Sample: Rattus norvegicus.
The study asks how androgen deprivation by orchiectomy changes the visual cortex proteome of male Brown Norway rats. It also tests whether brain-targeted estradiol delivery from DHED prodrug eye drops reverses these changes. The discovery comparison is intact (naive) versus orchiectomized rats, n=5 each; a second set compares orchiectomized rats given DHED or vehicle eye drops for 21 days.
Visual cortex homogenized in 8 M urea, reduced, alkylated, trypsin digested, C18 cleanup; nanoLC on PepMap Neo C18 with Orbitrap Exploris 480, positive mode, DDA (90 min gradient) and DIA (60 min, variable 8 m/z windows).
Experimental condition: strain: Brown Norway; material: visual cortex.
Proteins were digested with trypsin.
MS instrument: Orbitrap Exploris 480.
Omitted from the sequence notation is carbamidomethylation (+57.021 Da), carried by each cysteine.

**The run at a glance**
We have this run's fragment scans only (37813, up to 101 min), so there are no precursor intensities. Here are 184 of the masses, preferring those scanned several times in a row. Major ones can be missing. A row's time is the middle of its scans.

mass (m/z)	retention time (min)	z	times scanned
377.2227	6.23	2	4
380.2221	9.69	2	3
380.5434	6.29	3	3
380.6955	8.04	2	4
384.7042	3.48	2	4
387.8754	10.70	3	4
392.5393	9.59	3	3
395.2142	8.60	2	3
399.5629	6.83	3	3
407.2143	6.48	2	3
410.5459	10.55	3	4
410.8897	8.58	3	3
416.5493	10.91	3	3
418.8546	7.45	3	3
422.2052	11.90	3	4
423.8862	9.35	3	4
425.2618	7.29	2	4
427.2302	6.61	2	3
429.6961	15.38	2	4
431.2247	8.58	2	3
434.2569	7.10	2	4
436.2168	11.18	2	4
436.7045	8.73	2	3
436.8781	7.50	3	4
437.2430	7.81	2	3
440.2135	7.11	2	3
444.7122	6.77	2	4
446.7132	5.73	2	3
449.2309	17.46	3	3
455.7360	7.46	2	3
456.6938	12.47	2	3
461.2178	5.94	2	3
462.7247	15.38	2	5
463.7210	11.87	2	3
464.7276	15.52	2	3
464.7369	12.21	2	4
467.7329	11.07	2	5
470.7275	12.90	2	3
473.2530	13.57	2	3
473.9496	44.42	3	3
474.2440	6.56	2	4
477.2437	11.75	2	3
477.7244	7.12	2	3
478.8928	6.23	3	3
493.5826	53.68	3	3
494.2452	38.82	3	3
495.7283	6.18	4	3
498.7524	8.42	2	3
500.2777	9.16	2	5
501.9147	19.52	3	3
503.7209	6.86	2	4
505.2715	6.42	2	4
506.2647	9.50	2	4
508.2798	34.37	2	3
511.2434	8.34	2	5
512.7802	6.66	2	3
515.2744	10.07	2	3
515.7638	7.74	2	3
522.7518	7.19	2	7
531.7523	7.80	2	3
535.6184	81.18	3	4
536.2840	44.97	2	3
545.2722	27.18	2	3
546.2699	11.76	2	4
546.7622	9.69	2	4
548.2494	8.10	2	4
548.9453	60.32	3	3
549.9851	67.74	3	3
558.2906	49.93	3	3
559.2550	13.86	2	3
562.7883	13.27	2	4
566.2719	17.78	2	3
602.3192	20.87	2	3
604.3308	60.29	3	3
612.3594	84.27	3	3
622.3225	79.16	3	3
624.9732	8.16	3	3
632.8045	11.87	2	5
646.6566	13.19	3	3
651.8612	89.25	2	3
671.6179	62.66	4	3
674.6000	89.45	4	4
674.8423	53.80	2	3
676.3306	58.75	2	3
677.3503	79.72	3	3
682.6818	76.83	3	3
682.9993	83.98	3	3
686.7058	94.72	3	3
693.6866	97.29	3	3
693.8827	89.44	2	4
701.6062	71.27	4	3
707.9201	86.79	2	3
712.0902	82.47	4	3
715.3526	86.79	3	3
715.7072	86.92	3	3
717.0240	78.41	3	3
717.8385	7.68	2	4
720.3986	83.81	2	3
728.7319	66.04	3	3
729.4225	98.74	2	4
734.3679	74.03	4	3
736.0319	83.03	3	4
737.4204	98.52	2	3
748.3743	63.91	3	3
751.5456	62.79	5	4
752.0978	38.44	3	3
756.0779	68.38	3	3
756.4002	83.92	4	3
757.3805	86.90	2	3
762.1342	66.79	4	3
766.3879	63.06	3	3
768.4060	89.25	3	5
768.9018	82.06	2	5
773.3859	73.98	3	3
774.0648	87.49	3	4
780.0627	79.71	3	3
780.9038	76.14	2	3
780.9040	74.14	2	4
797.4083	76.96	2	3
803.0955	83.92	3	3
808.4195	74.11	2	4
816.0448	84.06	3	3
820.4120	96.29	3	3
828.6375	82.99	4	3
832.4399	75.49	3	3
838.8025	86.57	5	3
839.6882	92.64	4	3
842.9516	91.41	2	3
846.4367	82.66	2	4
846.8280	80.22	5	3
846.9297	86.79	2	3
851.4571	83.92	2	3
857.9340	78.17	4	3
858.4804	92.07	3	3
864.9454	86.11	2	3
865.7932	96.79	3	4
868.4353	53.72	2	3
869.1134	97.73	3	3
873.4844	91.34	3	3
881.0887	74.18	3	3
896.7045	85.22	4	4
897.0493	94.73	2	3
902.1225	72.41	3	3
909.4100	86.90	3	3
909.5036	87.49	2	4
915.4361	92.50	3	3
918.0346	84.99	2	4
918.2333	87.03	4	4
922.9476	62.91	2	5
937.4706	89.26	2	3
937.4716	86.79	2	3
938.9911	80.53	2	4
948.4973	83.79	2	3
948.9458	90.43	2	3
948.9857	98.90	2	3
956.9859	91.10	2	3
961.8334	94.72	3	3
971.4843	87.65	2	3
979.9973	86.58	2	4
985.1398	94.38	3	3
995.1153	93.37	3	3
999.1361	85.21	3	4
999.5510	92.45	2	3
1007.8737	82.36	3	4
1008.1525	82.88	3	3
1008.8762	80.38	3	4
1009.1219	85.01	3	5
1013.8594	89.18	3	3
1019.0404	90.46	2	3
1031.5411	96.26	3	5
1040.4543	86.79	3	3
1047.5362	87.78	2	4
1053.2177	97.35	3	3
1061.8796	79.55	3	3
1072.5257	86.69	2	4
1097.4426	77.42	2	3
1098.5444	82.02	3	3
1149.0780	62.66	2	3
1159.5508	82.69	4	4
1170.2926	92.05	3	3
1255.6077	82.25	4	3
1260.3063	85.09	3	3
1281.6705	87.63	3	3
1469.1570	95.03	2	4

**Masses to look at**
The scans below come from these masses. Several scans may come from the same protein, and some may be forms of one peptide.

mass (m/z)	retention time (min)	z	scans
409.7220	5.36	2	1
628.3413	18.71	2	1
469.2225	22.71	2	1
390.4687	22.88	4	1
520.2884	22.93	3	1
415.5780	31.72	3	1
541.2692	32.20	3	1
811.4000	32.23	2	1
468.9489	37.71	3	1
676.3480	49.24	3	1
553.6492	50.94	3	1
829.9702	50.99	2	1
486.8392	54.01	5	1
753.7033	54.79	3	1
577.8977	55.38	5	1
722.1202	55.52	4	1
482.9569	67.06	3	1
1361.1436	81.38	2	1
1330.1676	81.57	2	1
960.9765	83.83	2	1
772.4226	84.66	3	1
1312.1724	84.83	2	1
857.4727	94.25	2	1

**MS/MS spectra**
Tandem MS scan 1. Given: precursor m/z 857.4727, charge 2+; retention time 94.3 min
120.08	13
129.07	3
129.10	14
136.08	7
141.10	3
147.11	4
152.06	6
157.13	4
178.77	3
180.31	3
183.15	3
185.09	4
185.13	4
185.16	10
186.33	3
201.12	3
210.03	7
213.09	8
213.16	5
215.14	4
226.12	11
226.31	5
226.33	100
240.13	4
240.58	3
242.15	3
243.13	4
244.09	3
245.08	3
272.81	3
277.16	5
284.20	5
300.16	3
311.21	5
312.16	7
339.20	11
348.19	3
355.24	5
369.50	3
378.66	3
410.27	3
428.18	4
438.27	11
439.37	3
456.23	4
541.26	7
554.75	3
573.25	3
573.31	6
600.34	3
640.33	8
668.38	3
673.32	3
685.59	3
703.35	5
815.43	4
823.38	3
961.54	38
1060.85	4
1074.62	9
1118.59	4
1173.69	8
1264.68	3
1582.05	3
Putative IDs:
* SDPGALVIPFSGALELK - 90%
Ions assigned: y9 (961.54) | y1-H2O (129.10) | imm F (120.08) | int(PGALV) (438.27) | int(PGA) (226.12) | int(PGAL) (339.20) | y10 (1074.62) | y11 (1173.69) | b7 (640.33) | b6 (541.26) | int(PFSGAL) (573.31) | int(ALV) (284.20) | y1 (147.11) | b5 (428.18) | int(GAL) (242.15)

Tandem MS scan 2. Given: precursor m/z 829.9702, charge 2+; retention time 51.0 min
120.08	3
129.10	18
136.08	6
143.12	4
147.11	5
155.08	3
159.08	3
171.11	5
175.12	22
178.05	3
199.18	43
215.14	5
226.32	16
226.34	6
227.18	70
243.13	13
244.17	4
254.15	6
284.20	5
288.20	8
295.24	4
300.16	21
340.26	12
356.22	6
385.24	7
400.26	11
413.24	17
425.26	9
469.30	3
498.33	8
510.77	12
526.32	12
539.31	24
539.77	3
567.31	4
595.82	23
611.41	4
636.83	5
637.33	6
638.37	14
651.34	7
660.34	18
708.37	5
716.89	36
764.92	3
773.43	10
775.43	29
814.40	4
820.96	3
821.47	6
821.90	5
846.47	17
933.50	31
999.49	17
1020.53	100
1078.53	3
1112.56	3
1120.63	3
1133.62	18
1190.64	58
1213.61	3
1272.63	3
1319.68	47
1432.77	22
Putative IDs:
* LLLEGISSAHVNHLR - 99%
Ions assigned: y9 (1020.53) | b2 (227.18) | y11 (1190.64) | y12 (1319.68) | a2 (199.18) | y13²⁺ (716.89) | y8 (933.50) | y6 (775.43) | y4 (539.31) | y11²⁺ (595.82) | y1 (175.12) | y13 (1432.77) | int(LEG) (300.16) | y12²⁺ (660.34) | y10 (1133.62) | y7 (846.47) | int(LLEG) (413.24) | y5 (638.37) | int(LE) (243.13) | b3 (340.26) | y9²⁺ (510.77) | b5 (526.32) | y14²⁺ (773.43) | y3 (425.26) | a5 (498.33) | y2 (288.20) | y12-H2O²⁺ (651.34) | int(LLE) (356.22) | int(LE-CO) (215.14) | int(GI) (171.11) | y13-NH3²⁺ (708.37) | int(GI-CO) (143.12) | y10²⁺ (567.31) | b11 (1120.63) | b4 (469.30) | int(SA) (159.08) | parent-H2O²⁺ (820.96) | y14-NH3²⁺ (764.92)

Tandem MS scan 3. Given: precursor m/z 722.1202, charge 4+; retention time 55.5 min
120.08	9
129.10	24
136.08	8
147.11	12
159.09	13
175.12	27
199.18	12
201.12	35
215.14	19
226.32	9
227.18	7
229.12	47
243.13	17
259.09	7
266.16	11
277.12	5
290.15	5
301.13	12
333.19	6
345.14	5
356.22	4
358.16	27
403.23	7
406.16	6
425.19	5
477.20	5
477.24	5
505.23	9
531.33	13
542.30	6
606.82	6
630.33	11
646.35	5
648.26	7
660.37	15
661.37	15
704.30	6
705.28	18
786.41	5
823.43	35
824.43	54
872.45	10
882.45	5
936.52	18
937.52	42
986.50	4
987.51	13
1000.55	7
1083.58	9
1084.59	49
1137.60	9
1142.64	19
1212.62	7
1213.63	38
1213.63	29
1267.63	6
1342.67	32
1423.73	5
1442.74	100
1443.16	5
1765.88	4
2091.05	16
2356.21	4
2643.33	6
Putative IDs:
* IETWHKPDLGTQENVHKLEPEAWK - 90%
Ions assigned: y1-H2O (129.10) | a2 (215.14) | b2 (243.13) | y18 (2091.05) | imm W (159.09) | y1 (147.11) | y5 (630.33) | y7 (872.45) | y9 (1137.60) | y8 (1000.55) | y2 (333.19) | y22 (2643.33) | y15 (1765.88) | y20 (2356.21)
Probably mixed in: VEEFLYEKLDR, 2+, precursor 720.87. Ions: y1 (175.12) | b2 (229.12) | y2 (290.15) | b3 (358.16) | y3 (403.23) | b4 (505.23) | y4 (531.33) | y5 (660.37) | y6 (823.43) | y7 (936.52) | y8 (1083.58) | y9 (1212.62)

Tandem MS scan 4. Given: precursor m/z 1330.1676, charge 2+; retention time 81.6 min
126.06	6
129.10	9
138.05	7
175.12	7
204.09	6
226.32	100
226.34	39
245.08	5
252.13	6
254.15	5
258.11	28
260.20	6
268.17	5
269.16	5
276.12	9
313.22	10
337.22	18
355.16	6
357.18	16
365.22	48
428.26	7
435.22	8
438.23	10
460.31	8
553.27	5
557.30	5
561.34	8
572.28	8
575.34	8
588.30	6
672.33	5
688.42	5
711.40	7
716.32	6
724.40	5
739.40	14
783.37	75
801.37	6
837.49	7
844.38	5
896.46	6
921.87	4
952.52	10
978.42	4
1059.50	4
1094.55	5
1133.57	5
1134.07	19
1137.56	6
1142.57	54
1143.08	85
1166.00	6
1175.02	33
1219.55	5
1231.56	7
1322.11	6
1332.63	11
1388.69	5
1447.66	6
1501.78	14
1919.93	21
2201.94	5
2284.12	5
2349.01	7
Putative IDs: unassigned
Part of the spectrum fits: KAIPAGCGDEEEEEEESILDTVLK, 2+, precursor 1331.13. Ions: y2 (260.20) | b3 (313.22) | y4 (460.31) | y5 (575.34) | y6 (688.42) | b20 (2201.94) | y21 (2349.01)

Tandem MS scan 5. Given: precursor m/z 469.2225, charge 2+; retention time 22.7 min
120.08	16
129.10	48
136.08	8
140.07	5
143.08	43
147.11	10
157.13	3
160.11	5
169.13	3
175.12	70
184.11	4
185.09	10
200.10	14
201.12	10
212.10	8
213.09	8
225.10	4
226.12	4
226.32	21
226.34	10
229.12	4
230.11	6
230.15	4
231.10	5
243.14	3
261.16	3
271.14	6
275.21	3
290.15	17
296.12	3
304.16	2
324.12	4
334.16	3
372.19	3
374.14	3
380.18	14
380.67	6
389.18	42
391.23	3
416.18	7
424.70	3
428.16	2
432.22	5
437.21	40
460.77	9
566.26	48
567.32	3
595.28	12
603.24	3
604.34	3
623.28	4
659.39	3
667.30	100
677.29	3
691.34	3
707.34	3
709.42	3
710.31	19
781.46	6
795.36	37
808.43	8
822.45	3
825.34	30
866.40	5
Putative IDs:
* AAQTEFDR - 99%
Ions assigned: y5 (667.30) | y1 (175.12) | y4 (566.26) | b2 (143.08) | y6-H2O²⁺ (389.18) | y3 (437.21) | y6 (795.36) | y2 (290.15) | imm F (120.08) | int(AQ) (200.10) | int(TE-H2O) (213.09) | int(QT-H2O) (212.10) | b3 (271.14) | int(QT) (230.11) | y7 (866.40) | int(TE) (231.10) | a3 (243.14) | b4 (372.19) | y5²⁺ (334.16) | y7-H2O²⁺ (424.70)
Probably mixed in: LDDYQER, 2+, precursor 469.72. Ions: b2 (229.12) | y2 (304.16) | y3 (432.22) | y4 (595.28) | y5 (710.31) | y6 (825.34)

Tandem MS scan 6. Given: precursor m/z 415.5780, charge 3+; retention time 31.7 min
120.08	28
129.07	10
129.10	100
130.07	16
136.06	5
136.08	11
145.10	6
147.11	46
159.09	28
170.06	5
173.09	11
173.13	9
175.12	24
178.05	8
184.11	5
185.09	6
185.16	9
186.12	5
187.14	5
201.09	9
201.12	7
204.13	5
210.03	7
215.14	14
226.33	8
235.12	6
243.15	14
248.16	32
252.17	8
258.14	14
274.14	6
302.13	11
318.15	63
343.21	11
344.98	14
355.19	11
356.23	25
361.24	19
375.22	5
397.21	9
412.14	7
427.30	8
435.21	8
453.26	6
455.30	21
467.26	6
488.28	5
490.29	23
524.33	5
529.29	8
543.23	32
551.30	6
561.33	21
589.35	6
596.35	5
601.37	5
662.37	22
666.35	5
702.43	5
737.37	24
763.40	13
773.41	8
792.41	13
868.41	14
Putative IDs:
* NKLVQTAELTK - 99%
Ions assigned: y1-H2O (129.10) | y1 (147.11) | y2 (248.16) | b3 (356.23) | y4 (490.29) | y6 (662.37) | y5 (561.33) | b4 (455.30) | y3 (361.24) | b2 (243.15) | int(TAE) (302.13) | a4 (427.30) | y7-NH3 (773.41)

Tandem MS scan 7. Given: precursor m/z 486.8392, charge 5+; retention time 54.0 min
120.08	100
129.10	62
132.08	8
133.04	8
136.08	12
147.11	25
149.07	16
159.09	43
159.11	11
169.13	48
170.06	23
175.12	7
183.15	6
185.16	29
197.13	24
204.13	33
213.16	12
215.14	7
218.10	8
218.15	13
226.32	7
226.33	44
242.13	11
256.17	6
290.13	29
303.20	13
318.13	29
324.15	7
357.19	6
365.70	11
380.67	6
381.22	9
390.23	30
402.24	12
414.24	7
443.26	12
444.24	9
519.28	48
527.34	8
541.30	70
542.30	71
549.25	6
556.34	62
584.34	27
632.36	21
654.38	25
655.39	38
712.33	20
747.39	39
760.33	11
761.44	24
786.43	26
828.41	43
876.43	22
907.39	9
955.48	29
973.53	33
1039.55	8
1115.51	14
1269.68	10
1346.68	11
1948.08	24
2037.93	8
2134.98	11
Putative IDs:
* VPVPDERFDFLCQCHKPASK - 90%
Ions assigned: imm F (120.08) | y1-H2O (129.10) | a2 (169.13) | y8 (955.48) | y1 (147.11) | b2 (197.13) | y17³⁺ (712.33) | y9 (1115.51) | y4 (402.24) | int(PDERFD) (760.33) | y17 (2134.98) | y16 (2037.93) | imm C(cam) (133.04) | y9-H2O²⁺ (549.25)
Probably mixed in: LGKDAVEDLESVGK, 3+, precursor 487.26. Ions: y2 (204.13) | y3 (303.20) | y4 (390.23) | b4 (414.24) | y5 (519.28) | b6 (584.34) | y6 (632.36) | y7 (747.39) | b8 (828.41) | y8 (876.43) | y13 (1346.68)

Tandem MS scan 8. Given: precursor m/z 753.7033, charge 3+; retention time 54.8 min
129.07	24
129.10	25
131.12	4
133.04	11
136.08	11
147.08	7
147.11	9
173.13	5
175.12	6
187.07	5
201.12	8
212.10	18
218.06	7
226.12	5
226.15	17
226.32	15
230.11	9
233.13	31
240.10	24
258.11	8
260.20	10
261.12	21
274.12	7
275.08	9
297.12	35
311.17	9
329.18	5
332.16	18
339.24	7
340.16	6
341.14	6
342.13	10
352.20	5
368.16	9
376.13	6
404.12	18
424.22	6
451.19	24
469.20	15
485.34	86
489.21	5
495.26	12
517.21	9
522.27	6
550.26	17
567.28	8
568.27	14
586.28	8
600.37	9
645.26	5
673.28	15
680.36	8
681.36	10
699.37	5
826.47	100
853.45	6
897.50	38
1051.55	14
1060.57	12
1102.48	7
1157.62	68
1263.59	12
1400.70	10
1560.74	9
Putative IDs:
* EQGATVLCGGEPYAPEDPKLK - 99%
Ions assigned: y7 (826.47) | y4 (485.34) | y10 (1157.62) | y8 (897.50) | b3-H2O (297.12) | int(PY-CO) (233.13) | y1-H2O (129.10) | int(GA) (129.07) | b2-H2O (240.10) | int(PY) (261.12) | int(PYA) (332.16) | int(CGGE) (404.12) | int(PK) (226.15) | b5-H2O (469.20) | int(PYAPED) (673.28) | b6-H2O (568.27) | y9 (1060.57) | imm C(cam) (133.04) | imm Y (136.08) | y13 (1400.70) | y2 (260.20) | int(PED) (342.13) | b7-H2O (681.36) | int(CGG) (275.08) | a2 (230.11) | y5 (600.37) | y1 (147.11) | b4-H2O (368.16) | y14 (1560.74) | b2 (258.11) | int(PEDPK) (567.28) | int(PEDPKL) (680.36) | int(TV) (201.12) | b6 (586.28) | int(LC) (274.12) | int(CG) (218.06) | b11 (1102.48) | int(PKL) (339.24) | int(GGEP) (341.14) | b7 (699.37) | int(TV-CO) (173.13) | int(GATV) (329.18) | int(GE) (187.07)

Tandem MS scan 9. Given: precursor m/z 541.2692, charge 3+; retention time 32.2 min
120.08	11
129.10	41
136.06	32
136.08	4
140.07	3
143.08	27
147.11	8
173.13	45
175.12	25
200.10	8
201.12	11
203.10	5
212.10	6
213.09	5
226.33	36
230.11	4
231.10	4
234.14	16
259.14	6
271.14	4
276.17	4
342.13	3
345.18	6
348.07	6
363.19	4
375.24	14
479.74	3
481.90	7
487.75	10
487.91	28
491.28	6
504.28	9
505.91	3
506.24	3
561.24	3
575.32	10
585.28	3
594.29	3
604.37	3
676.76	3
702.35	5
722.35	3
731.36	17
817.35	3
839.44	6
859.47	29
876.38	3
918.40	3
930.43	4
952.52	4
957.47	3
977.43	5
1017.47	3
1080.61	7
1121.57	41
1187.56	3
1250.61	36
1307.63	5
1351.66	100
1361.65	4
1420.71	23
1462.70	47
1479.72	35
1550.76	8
Relative to scan 5, this peptide measures about 684.36 Da heavier. Recurring here: that scan's b2, b3 and y1. Moved by the same mass: that scan's y3 to 1121.57 (y9 here), y4 to 1250.61 (y10 here), y5 to 1351.66 (y11 here), y6 to 1479.72 (y12 here), y7 to 1550.76 (y13 here).
Putative IDs:
* AAQTEFDRQAEVTR - 99%
Ions assigned: y11 (1351.66) | y12-NH3 (1462.70) | y9 (1121.57) | y10 (1250.61) | y12 (1479.72) | y7 (859.47) | b2 (143.08) | y1 (175.12) | y12-H2O²⁺ (731.36) | y3 (375.24) | imm F (120.08) | y8²⁺ (487.75) | y5 (575.32) | y4 (504.28) | int(AQ) (200.10) | y13 (1550.76) | int(QT-H2O) (212.10) | y2-NH3 (259.14) | int(TE-H2O) (213.09) | int(TE-CO) (203.10) | int(TE) (231.10) | y2 (276.17) | b3 (271.14) | int(QT) (230.11) | y8-NH3 (957.47)
Probably mixed in: TVEMRDGEVIKESK, 3+, precursor 540.95. Ions: y1 (147.11) | b2 (201.12) | y2 (234.14) | y3 (363.19) | y4 (491.28) | y5 (604.37) | b8 (918.40) | b9 (1017.47) | y12 (1420.71)

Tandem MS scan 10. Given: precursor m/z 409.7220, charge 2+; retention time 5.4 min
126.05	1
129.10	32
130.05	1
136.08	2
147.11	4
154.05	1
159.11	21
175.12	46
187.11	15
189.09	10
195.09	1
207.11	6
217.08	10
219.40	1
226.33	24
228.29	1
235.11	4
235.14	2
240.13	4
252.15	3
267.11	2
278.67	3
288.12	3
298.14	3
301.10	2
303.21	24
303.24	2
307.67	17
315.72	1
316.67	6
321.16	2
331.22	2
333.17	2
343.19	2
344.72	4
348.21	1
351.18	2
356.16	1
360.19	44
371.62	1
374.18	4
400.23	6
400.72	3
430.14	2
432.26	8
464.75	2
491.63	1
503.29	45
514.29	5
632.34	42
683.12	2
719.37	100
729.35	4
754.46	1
Putative IDs:
* VSEAEKR - 99%
Ions assigned: y6 (719.37) | y1 (175.12) | y4 (503.29) | y6²⁺ (360.19) | y5 (632.34) | y2 (303.21) | a2 (159.11) | y5-H2O²⁺ (307.67) | b2 (187.11) | int(SE) (217.08) | int(SE-CO) (189.09) | y3 (432.26) | y5²⁺ (316.67) | y4²⁺ (252.15) | int(SEA) (288.12) | b3-H2O (298.14) | y6-H2O²⁺ (351.18)

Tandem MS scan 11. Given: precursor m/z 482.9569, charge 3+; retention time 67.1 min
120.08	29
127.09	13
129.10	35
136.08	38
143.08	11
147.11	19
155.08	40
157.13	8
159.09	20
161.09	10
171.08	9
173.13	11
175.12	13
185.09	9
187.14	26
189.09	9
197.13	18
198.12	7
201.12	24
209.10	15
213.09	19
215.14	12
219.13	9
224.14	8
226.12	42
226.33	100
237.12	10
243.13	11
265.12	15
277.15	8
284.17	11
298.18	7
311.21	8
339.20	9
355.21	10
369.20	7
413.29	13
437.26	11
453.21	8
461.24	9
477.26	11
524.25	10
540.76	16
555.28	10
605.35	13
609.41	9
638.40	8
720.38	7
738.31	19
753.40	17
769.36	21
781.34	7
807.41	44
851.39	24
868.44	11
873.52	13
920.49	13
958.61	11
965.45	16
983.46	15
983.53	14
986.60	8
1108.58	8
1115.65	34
Putative IDs:
* KGKVPVTYLELLS - 99%
Ions assigned: imm Y (136.08) | b10 (1115.65) | y2-H2O (201.12) | b8 (873.52) | b4 (413.29) | b8²⁺ (437.26) | a9 (958.61) | y2 (219.13) | b6 (609.41) | b9 (986.60)

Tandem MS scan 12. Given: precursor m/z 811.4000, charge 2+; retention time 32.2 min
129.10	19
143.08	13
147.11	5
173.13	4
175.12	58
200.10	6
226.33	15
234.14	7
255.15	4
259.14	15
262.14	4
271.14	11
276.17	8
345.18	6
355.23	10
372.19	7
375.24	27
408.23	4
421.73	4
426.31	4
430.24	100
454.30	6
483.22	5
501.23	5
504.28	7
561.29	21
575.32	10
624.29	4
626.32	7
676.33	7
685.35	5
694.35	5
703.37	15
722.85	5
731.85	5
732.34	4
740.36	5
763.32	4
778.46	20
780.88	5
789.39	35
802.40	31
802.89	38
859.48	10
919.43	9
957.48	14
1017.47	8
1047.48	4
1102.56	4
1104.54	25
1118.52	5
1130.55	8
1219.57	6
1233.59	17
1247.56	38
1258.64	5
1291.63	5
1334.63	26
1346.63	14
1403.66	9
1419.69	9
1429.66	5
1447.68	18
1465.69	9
Same neutral mass as scan 9, at another charge and at about the same time. Shared peaks include that scan's b2, b3, y1, y2, y3, y4, y5 and y7.
Putative IDs:
* AAQTEFDRQAEVTR - 99%
Ions assigned: y7²⁺ (430.24) | y1 (175.12) | b11 (1247.56) | parent-NH3²⁺ (802.89) | parent-H2O²⁺ (802.40) | y3 (375.24) | y11-NH3 (1334.63) | y9-NH3 (1104.54) | y9²⁺ (561.29) | b13 (1447.68) | y10-NH3 (1233.59) | y2-NH3 (259.14) | y6 (703.37) | y8-NH3 (957.48) | b12 (1346.63) | b2 (143.08) | b3 (271.14) | y5 (575.32) | y7 (859.48) | a13 (1419.69) | b8 (919.43) | y2 (276.17) | b4 (372.19) | y4 (504.28) | y11²⁺ (676.33) | a11 (1219.57) | int(AQ) (200.10) | b13-H2O (1429.66) | y12-NH3²⁺ (731.85) | b5-H2O (483.22) | b5 (501.23) | y12²⁺ (740.36) | b10 (1118.52) | b9 (1047.48) | y7-NH3²⁺ (421.73) | b11²⁺ (624.29) | b7 (763.32)

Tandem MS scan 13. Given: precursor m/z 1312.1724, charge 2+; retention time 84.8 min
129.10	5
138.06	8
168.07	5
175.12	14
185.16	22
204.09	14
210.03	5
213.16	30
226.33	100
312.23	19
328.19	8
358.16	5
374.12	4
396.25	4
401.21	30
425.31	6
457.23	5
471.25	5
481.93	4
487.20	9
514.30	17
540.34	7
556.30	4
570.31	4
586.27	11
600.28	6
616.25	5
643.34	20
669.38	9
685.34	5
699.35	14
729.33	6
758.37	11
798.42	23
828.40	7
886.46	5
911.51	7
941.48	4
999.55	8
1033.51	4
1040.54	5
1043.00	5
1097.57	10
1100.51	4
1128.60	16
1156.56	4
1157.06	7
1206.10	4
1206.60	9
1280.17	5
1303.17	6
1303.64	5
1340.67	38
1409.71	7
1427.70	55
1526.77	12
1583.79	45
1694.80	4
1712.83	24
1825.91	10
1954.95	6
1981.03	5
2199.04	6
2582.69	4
Putative IDs:
* LVVLDEELEGVSPDELKDELPER - 99%
Ions assigned: y12 (1427.70) | y14 (1583.79) | y11 (1340.67) | b2 (213.16) | y3 (401.21) | y15 (1712.83) | b7 (798.42) | a2 (185.16) | y5 (643.34) | b3 (312.23) | y4 (514.30) | y9 (1128.60) | y1 (175.12) | y13 (1526.77) | y6 (758.37) | y16 (1825.91) | b10 (1097.57) | int(LDEE) (487.20) | y21²⁺ iso1 (1206.60) | b6 (669.38) | int(VLD) (328.19) | y8 (999.55) | b5 (540.34) | y20²⁺ iso1 (1157.06) | b8 (911.51) | y12-H2O (1409.71) | b4 (425.31) | y17 (1954.95) | y19 (2199.04) | parent-H2O²⁺ (1303.17) | int(VLDE) (457.23) | parent-NH3²⁺ (1303.64) | int(LDE) (358.16) | b9 (1040.54) | y7 (886.46) | int(DEE) (374.12) | y20²⁺ (1156.56) | y21²⁺ (1206.10) | y18-H2O²⁺ (1033.51)

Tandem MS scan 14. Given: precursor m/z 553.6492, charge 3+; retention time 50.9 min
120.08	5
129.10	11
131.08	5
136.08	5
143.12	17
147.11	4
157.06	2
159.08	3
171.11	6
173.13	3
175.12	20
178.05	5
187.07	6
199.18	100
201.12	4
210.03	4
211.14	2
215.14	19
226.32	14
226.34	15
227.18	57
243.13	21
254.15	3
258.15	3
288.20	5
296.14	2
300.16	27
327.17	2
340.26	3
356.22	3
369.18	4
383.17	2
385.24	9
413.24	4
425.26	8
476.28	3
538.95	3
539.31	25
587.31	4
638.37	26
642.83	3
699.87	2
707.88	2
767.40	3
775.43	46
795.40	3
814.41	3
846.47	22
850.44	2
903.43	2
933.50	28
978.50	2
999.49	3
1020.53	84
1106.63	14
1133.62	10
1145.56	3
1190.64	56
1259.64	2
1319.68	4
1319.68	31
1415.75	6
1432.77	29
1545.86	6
The same neutral mass as scan 2, at another charge and at about the same time. The peaks in common include scan 2's y6, y7, y8, y9, y10, y11, y12 and y13.
Putative IDs:
* LLLEGISSAHVNHLR - 99%
Ions assigned: a2 (199.18) | y9 (1020.53) | b2 (227.18) | y11 (1190.64) | y6 (775.43) | y12 (1319.68) | y13 (1432.77) | y8 (933.50) | int(LEG) (300.16) | y5 (638.37) | y4 (539.31) | y7 (846.47) | int(LE) (243.13) | y1 (175.12) | int(LE-CO) (215.14) | int(GI-CO) (143.12) | y10 (1133.62) | y3 (425.26) | int(GI) (171.11) | int(EG) (187.07) | y14 (1545.86) | y13-NH3 (1415.75) | y2 (288.20) | int(SA-CO) (131.08) | int(IS) (201.12) | int(LLEG) (413.24) | y11-NH3²⁺ (587.31) | int(GIS) (258.15) | b3 (340.26) | int(LLE) (356.22) | int(SA) (159.08) | int(IS-CO) (173.13) | int(SSAH) (383.17) | int(SAH) (296.14) | y13-H2O²⁺ (707.88)

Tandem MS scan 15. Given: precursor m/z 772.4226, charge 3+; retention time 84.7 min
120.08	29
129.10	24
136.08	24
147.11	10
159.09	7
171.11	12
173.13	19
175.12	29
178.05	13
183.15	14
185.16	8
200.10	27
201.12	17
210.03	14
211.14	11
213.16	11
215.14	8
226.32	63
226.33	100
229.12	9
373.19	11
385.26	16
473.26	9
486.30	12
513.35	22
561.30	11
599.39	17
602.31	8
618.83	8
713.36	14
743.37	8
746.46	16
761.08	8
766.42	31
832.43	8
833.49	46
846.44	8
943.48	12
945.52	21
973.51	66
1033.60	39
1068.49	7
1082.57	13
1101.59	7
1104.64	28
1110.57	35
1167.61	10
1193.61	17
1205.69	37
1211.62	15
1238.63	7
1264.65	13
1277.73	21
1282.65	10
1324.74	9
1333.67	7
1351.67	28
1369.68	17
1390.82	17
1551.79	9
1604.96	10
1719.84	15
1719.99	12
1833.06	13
Putative IDs:
* LGAAERDFIHTASLSFLTPLR - 99%
Ions assigned: b9 (973.51) | y7 (833.49) | y9 (1033.60) | y11 (1205.69) | b10 (1110.57) | parent-H2O³⁺ (766.42) | imm F (120.08) | y1 (175.12) | y10 (1104.64) | b13-H2O (1351.67) | int(GAA) (200.10) | a9 (945.52) | int(SL-CO) (173.13) | int(SL) (201.12) | b13 (1369.68) | y5 (599.39) | b11-H2O (1193.61) | y3 (385.26) | y6 (746.46) | b11 (1211.62) | int(PL-CO) (183.15) | b7 (713.36) | a10 (1082.57) | b12-H2O (1264.65) | b2 (171.11) | y4 (486.30) | int(PL) (211.14) | b12 (1282.65) | b15-H2O (1551.79) | y12-H2O (1324.74) | int(LT) (215.14) | y20²⁺ (1101.59)

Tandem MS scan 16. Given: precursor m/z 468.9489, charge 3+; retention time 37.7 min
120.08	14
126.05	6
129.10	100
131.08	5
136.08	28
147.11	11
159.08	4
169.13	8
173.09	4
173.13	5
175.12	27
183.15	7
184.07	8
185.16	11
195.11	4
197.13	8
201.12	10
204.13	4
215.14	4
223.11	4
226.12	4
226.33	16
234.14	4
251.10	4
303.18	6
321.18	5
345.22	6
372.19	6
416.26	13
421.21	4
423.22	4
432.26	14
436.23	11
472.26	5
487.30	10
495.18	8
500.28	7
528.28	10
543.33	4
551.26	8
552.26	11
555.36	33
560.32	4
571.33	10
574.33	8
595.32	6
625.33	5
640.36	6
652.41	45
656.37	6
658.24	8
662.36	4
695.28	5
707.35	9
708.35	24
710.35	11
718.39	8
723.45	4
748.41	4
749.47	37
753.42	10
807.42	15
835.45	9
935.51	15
Putative IDs:
* KGGDGLKPPPIIGR - 90%
Ions assigned: y6 (652.41) | y7 (749.47) | y5 (555.36) | y1 (175.12) | b6 (528.28) | b8 (753.42) | a6 (500.28) | b7 (656.37) | y3 (345.22) | b3-NH3 (226.12)
Probably mixed in: KPM(ox)VVLGSSALQR, 3+, precursor 467.93. Ions: y2 (303.18) | y3 (416.26) | b4 (472.26) | y4 (487.30) | b5 (571.33) | y5 (574.33) | y7 (718.39)

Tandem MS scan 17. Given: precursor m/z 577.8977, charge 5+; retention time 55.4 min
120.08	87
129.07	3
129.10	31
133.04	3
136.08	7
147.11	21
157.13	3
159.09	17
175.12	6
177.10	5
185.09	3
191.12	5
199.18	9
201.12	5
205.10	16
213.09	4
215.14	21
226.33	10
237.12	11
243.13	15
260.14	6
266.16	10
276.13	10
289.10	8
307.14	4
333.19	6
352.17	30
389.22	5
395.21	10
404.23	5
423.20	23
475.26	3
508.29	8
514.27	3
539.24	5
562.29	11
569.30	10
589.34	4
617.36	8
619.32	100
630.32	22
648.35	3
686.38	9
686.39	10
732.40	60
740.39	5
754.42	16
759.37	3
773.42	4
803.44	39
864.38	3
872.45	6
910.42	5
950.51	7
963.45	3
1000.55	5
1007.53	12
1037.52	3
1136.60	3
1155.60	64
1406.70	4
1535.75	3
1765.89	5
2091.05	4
The same neutral mass as scan 3, in a different charge state and at about the same time. Recurring here: that scan's b2, y1, y2, y5, y7, y8, y15 and y18.
Putative IDs:
* IETWHKPDLGTQENVHKLEPEAWK - 99%
Ions assigned: y1-H2O (129.10) | y5 (630.32) | y1 (147.11) | a2 (215.14) | imm W (159.09) | b2 (243.13) | y9²⁺ (569.30) | y7 (872.45) | y2 (333.19) | y3 (404.23) | y15 (1765.89) | y12²⁺ (740.39) | y8 (1000.55) | y18 (2091.05) | b12 (1406.70) | y18-NH3²⁺ (1037.52) | b13 (1535.75) | y6 (759.37)
Probably mixed in: FGFAIGSQTAR, 2+, precursor 577.80. Ions: y1 (175.12) | b2 (205.10) | b3 (352.17) | b4 (423.20) | y4 (475.26) | y5 (562.29) | y6 (619.32) | y7 (732.40) | y8 (803.44) | y9 (950.51) | y10 (1007.53)

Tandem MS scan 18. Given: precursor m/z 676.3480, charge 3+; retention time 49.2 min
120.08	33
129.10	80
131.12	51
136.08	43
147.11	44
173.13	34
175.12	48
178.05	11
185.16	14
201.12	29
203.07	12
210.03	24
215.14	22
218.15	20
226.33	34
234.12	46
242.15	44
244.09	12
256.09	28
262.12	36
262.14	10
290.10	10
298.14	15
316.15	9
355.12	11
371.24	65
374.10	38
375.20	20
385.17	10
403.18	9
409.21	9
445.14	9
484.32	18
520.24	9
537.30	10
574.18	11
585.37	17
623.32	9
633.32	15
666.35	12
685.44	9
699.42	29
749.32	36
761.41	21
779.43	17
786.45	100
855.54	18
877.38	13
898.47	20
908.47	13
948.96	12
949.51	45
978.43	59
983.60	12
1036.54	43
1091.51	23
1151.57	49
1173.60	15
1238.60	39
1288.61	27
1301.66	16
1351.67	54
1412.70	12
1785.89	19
Putative IDs:
* LQENLQQFQHSTNQLAK - 90%
Ions assigned: y1-H2O (129.10) | b2 (242.15) | y1 (147.11) | imm F (120.08) | y2-NH3 (201.12) | y7 (761.41) | y8 (898.47) | y2 (218.15) | y15 (1785.89) | y11 (1301.66) | y10 (1173.60) | y12-NH3 (1412.70) | y16-NH3²⁺ (948.96)
Probably mixed in: LSDSYSNTLPVR, 2+, precursor 676.35. Ions: y1 (175.12) | b3 (316.15) | y3 (371.24) | b4 (403.18) | y4 (484.32) | y5 (585.37) | y6 (699.42) | y7 (786.45) | y8 (949.51) | y9 (1036.54) | y10 (1151.57) | y11 (1238.60)

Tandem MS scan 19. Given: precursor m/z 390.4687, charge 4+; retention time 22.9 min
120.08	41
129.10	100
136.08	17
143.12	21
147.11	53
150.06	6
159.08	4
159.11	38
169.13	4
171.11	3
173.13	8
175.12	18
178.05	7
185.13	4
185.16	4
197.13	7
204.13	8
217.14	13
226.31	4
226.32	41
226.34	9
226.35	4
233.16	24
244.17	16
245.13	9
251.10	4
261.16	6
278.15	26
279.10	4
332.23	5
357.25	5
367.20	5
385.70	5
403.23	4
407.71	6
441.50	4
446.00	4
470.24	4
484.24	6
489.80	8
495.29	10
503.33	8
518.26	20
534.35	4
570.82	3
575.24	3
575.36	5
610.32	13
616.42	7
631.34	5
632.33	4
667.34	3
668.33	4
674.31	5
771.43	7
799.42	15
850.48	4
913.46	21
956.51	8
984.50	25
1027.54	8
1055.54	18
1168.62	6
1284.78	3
Putative IDs:
* FRKETHNAAIIMK - 99%
Ions assigned: y1-H2O (129.10) | y1 (147.11) | imm F (120.08) | y2 (278.15) | b8 (984.50) | b7 (913.46) | b9 (1055.54) | b6 (799.42) | a8 (956.51) | a9 (1027.54) | a6 (771.43) | b10 (1168.62) | b8-NH3²⁺ (484.24) | y5 (575.36)

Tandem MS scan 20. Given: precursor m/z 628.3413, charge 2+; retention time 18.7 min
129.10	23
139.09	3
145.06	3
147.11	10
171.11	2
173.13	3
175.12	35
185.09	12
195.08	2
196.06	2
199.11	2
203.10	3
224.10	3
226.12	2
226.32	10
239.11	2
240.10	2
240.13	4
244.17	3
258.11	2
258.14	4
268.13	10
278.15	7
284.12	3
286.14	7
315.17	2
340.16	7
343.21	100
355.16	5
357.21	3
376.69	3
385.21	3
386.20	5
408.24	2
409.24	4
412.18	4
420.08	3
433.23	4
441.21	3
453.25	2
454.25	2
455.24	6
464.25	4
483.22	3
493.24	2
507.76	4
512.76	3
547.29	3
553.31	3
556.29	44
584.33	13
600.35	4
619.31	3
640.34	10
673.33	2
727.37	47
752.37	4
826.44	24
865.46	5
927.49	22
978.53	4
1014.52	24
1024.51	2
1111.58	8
Compared with scan 19, this peptide measures about 303.18 Da lighter. The peaks in common include scan 19's y1 and y2. Moved by the same mass: scan 19's b9 to 752.37 (b7 here), b10 to 865.46 (b8 here).
Putative IDs:
* KETHNAAIIMK - 90%
Ions assigned: y1-H2O (129.10) | y1 (147.11) | y2 (278.15) | b8 (865.46) | b9 (978.53) | b2-H2O (240.13) | b2 (258.14) | b8²⁺ (433.23) | b7 (752.37) | b7²⁺ (376.69)

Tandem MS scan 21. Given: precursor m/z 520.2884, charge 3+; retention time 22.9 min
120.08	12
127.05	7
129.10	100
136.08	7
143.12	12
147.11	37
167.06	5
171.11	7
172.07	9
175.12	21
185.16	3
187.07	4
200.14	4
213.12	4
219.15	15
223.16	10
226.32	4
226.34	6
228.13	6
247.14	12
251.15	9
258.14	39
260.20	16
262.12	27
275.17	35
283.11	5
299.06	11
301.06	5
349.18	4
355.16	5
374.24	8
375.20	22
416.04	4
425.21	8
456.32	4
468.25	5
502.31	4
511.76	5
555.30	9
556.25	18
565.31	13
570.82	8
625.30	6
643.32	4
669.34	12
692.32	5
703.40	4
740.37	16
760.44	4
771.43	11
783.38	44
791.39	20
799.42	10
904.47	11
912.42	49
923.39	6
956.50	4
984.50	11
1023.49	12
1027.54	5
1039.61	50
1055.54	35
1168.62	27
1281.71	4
The same neutral mass as scan 19, in a different charge state and at about the same time. Shared peaks include scan 19's b6, b8, b9, b10 and y1.
Putative IDs:
* FRKETHNAAIIMK - 99%
Ions assigned: y1-H2O (129.10) | y1 (147.11) | b9 (1055.54) | b10 (1168.62) | imm F (120.08) | a6 (771.43) | b8 (984.50) | b6 (799.42) | a9 (1027.54) | b11 (1281.71) | y7 (760.44) | a8 (956.50)
Probably mixed in: KENLMYSR, 2+, precursor 520.77. Ions: y1 (175.12) | b2 (258.14) | y3 (425.21) | y4 (556.25) | y5 (669.34) | y6 (783.38) | y7 (912.42)

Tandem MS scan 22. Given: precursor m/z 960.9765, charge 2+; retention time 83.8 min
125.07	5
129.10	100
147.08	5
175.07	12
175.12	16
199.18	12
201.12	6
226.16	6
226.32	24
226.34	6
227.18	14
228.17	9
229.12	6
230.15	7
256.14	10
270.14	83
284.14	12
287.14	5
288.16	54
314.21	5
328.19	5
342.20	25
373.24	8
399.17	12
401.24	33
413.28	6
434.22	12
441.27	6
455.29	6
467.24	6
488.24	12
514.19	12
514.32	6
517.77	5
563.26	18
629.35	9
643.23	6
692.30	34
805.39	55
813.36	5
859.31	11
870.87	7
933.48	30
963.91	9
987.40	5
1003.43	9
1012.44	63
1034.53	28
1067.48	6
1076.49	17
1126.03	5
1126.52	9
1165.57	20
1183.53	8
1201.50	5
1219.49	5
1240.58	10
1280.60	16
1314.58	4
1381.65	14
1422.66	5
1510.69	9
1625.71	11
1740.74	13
Putative IDs:
* QGTIVDTFLTVEEPKED - 60%
Ions assigned: y4 (488.24) | b3 (287.14) | y12 (1422.66)
Probably mixed in: SSILLDVKPWDDETDMTKLEECVR, 3+, precursor 960.47. Ions: b2 (175.07) | y1 (175.12) | b3 (288.16) | b4 (401.24) | y3 (434.22) | b5 (514.32) | y4 (563.26) | b6 (629.35) | y5 (692.30) | y6 (805.39) | y7 (933.48) | y8 (1034.53) | y9 (1165.57) | y10 (1280.60) | y11 (1381.65) | y12 (1510.69) | y13 (1625.71) | y14 (1740.74)

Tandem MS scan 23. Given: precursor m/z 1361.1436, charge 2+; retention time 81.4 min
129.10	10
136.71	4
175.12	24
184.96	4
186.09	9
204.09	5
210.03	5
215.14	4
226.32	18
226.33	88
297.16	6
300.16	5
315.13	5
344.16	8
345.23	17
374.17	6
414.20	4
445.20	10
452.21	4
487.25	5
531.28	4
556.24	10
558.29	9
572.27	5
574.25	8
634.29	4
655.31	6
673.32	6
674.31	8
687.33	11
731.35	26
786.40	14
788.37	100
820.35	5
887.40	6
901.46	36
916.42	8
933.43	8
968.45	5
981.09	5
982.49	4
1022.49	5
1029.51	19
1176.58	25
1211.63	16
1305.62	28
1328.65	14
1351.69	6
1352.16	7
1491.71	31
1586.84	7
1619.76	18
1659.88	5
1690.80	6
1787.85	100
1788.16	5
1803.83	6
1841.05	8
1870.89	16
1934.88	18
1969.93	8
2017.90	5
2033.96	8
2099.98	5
Putative IDs: no peptide assigned

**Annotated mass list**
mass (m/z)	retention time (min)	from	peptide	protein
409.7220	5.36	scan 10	VSEAEKR	Sh3glb2
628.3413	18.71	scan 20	KETHNAAIIMK	Gmfb
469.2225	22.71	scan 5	AAQTEFDR	Sh3glb2
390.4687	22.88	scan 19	FRKETHNAAIIMK	Gmfb
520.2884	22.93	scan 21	FRKETHNAAIIMK	Gmfb
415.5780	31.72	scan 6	NKLVQTAELTK	Gmfb
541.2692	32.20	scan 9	AAQTEFDRQAEVTR	Sh3glb2
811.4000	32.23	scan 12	AAQTEFDRQAEVTR	Sh3glb2
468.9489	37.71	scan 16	KGGDGLKPPPIIGR	Ola1
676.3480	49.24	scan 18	LQENLQQFQHSTNQLAK	Stx12
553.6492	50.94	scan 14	LLLEGISSAHVNHLR	Sh3glb2
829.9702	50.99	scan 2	LLLEGISSAHVNHLR	Sh3glb2
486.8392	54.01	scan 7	VPVPDERFDFLCQCHKPASK	Ola1
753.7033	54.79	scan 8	EQGATVLCGGEPYAPEDPKLK	Aldh9a1
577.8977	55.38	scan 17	IETWHKPDLGTQENVHKLEPEAWK	Pitpna
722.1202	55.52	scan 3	IETWHKPDLGTQENVHKLEPEAWK	Pitpna
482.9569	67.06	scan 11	KGKVPVTYLELLS	Sh3glb2
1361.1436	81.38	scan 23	unknown	-
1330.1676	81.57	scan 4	unknown	-
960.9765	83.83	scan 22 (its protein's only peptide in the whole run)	QGTIVDTFLTVEEPKED (uncertain)	Dbndd1, if the peptide is right (rests on one peptide)
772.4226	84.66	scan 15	LGAAERDFIHTASLSFLTPLR	Sh3glb2
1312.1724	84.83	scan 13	LVVLDEELEGVSPDELKDELPER	Gmfb
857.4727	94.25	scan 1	SDPGALVIPFSGALELK	Ola1

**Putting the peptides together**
- Scans 1, 7 and 16: 3 peptides of Obg-like ATPase 1 (Ola1, A0JPJ7). These scans cover residues 5-18, 64-83 and 254-270 of its 396 residues.
- Scans 2, 5, 9, 10, 11, 12, 14 and 15: 6 peptides of Endophilin-B2 (Sh3glb2, Q5PPJ9). These scans cover residues 118-145, 227-255 and 392-404 of its 404 residues.
- Scans 6, 13, 19, 20 and 21: 4 peptides of Glia maturation factor beta (Gmfb, Q63228). These scans cover residues 23-35, 42-64 and 109-119 of its 142 residues.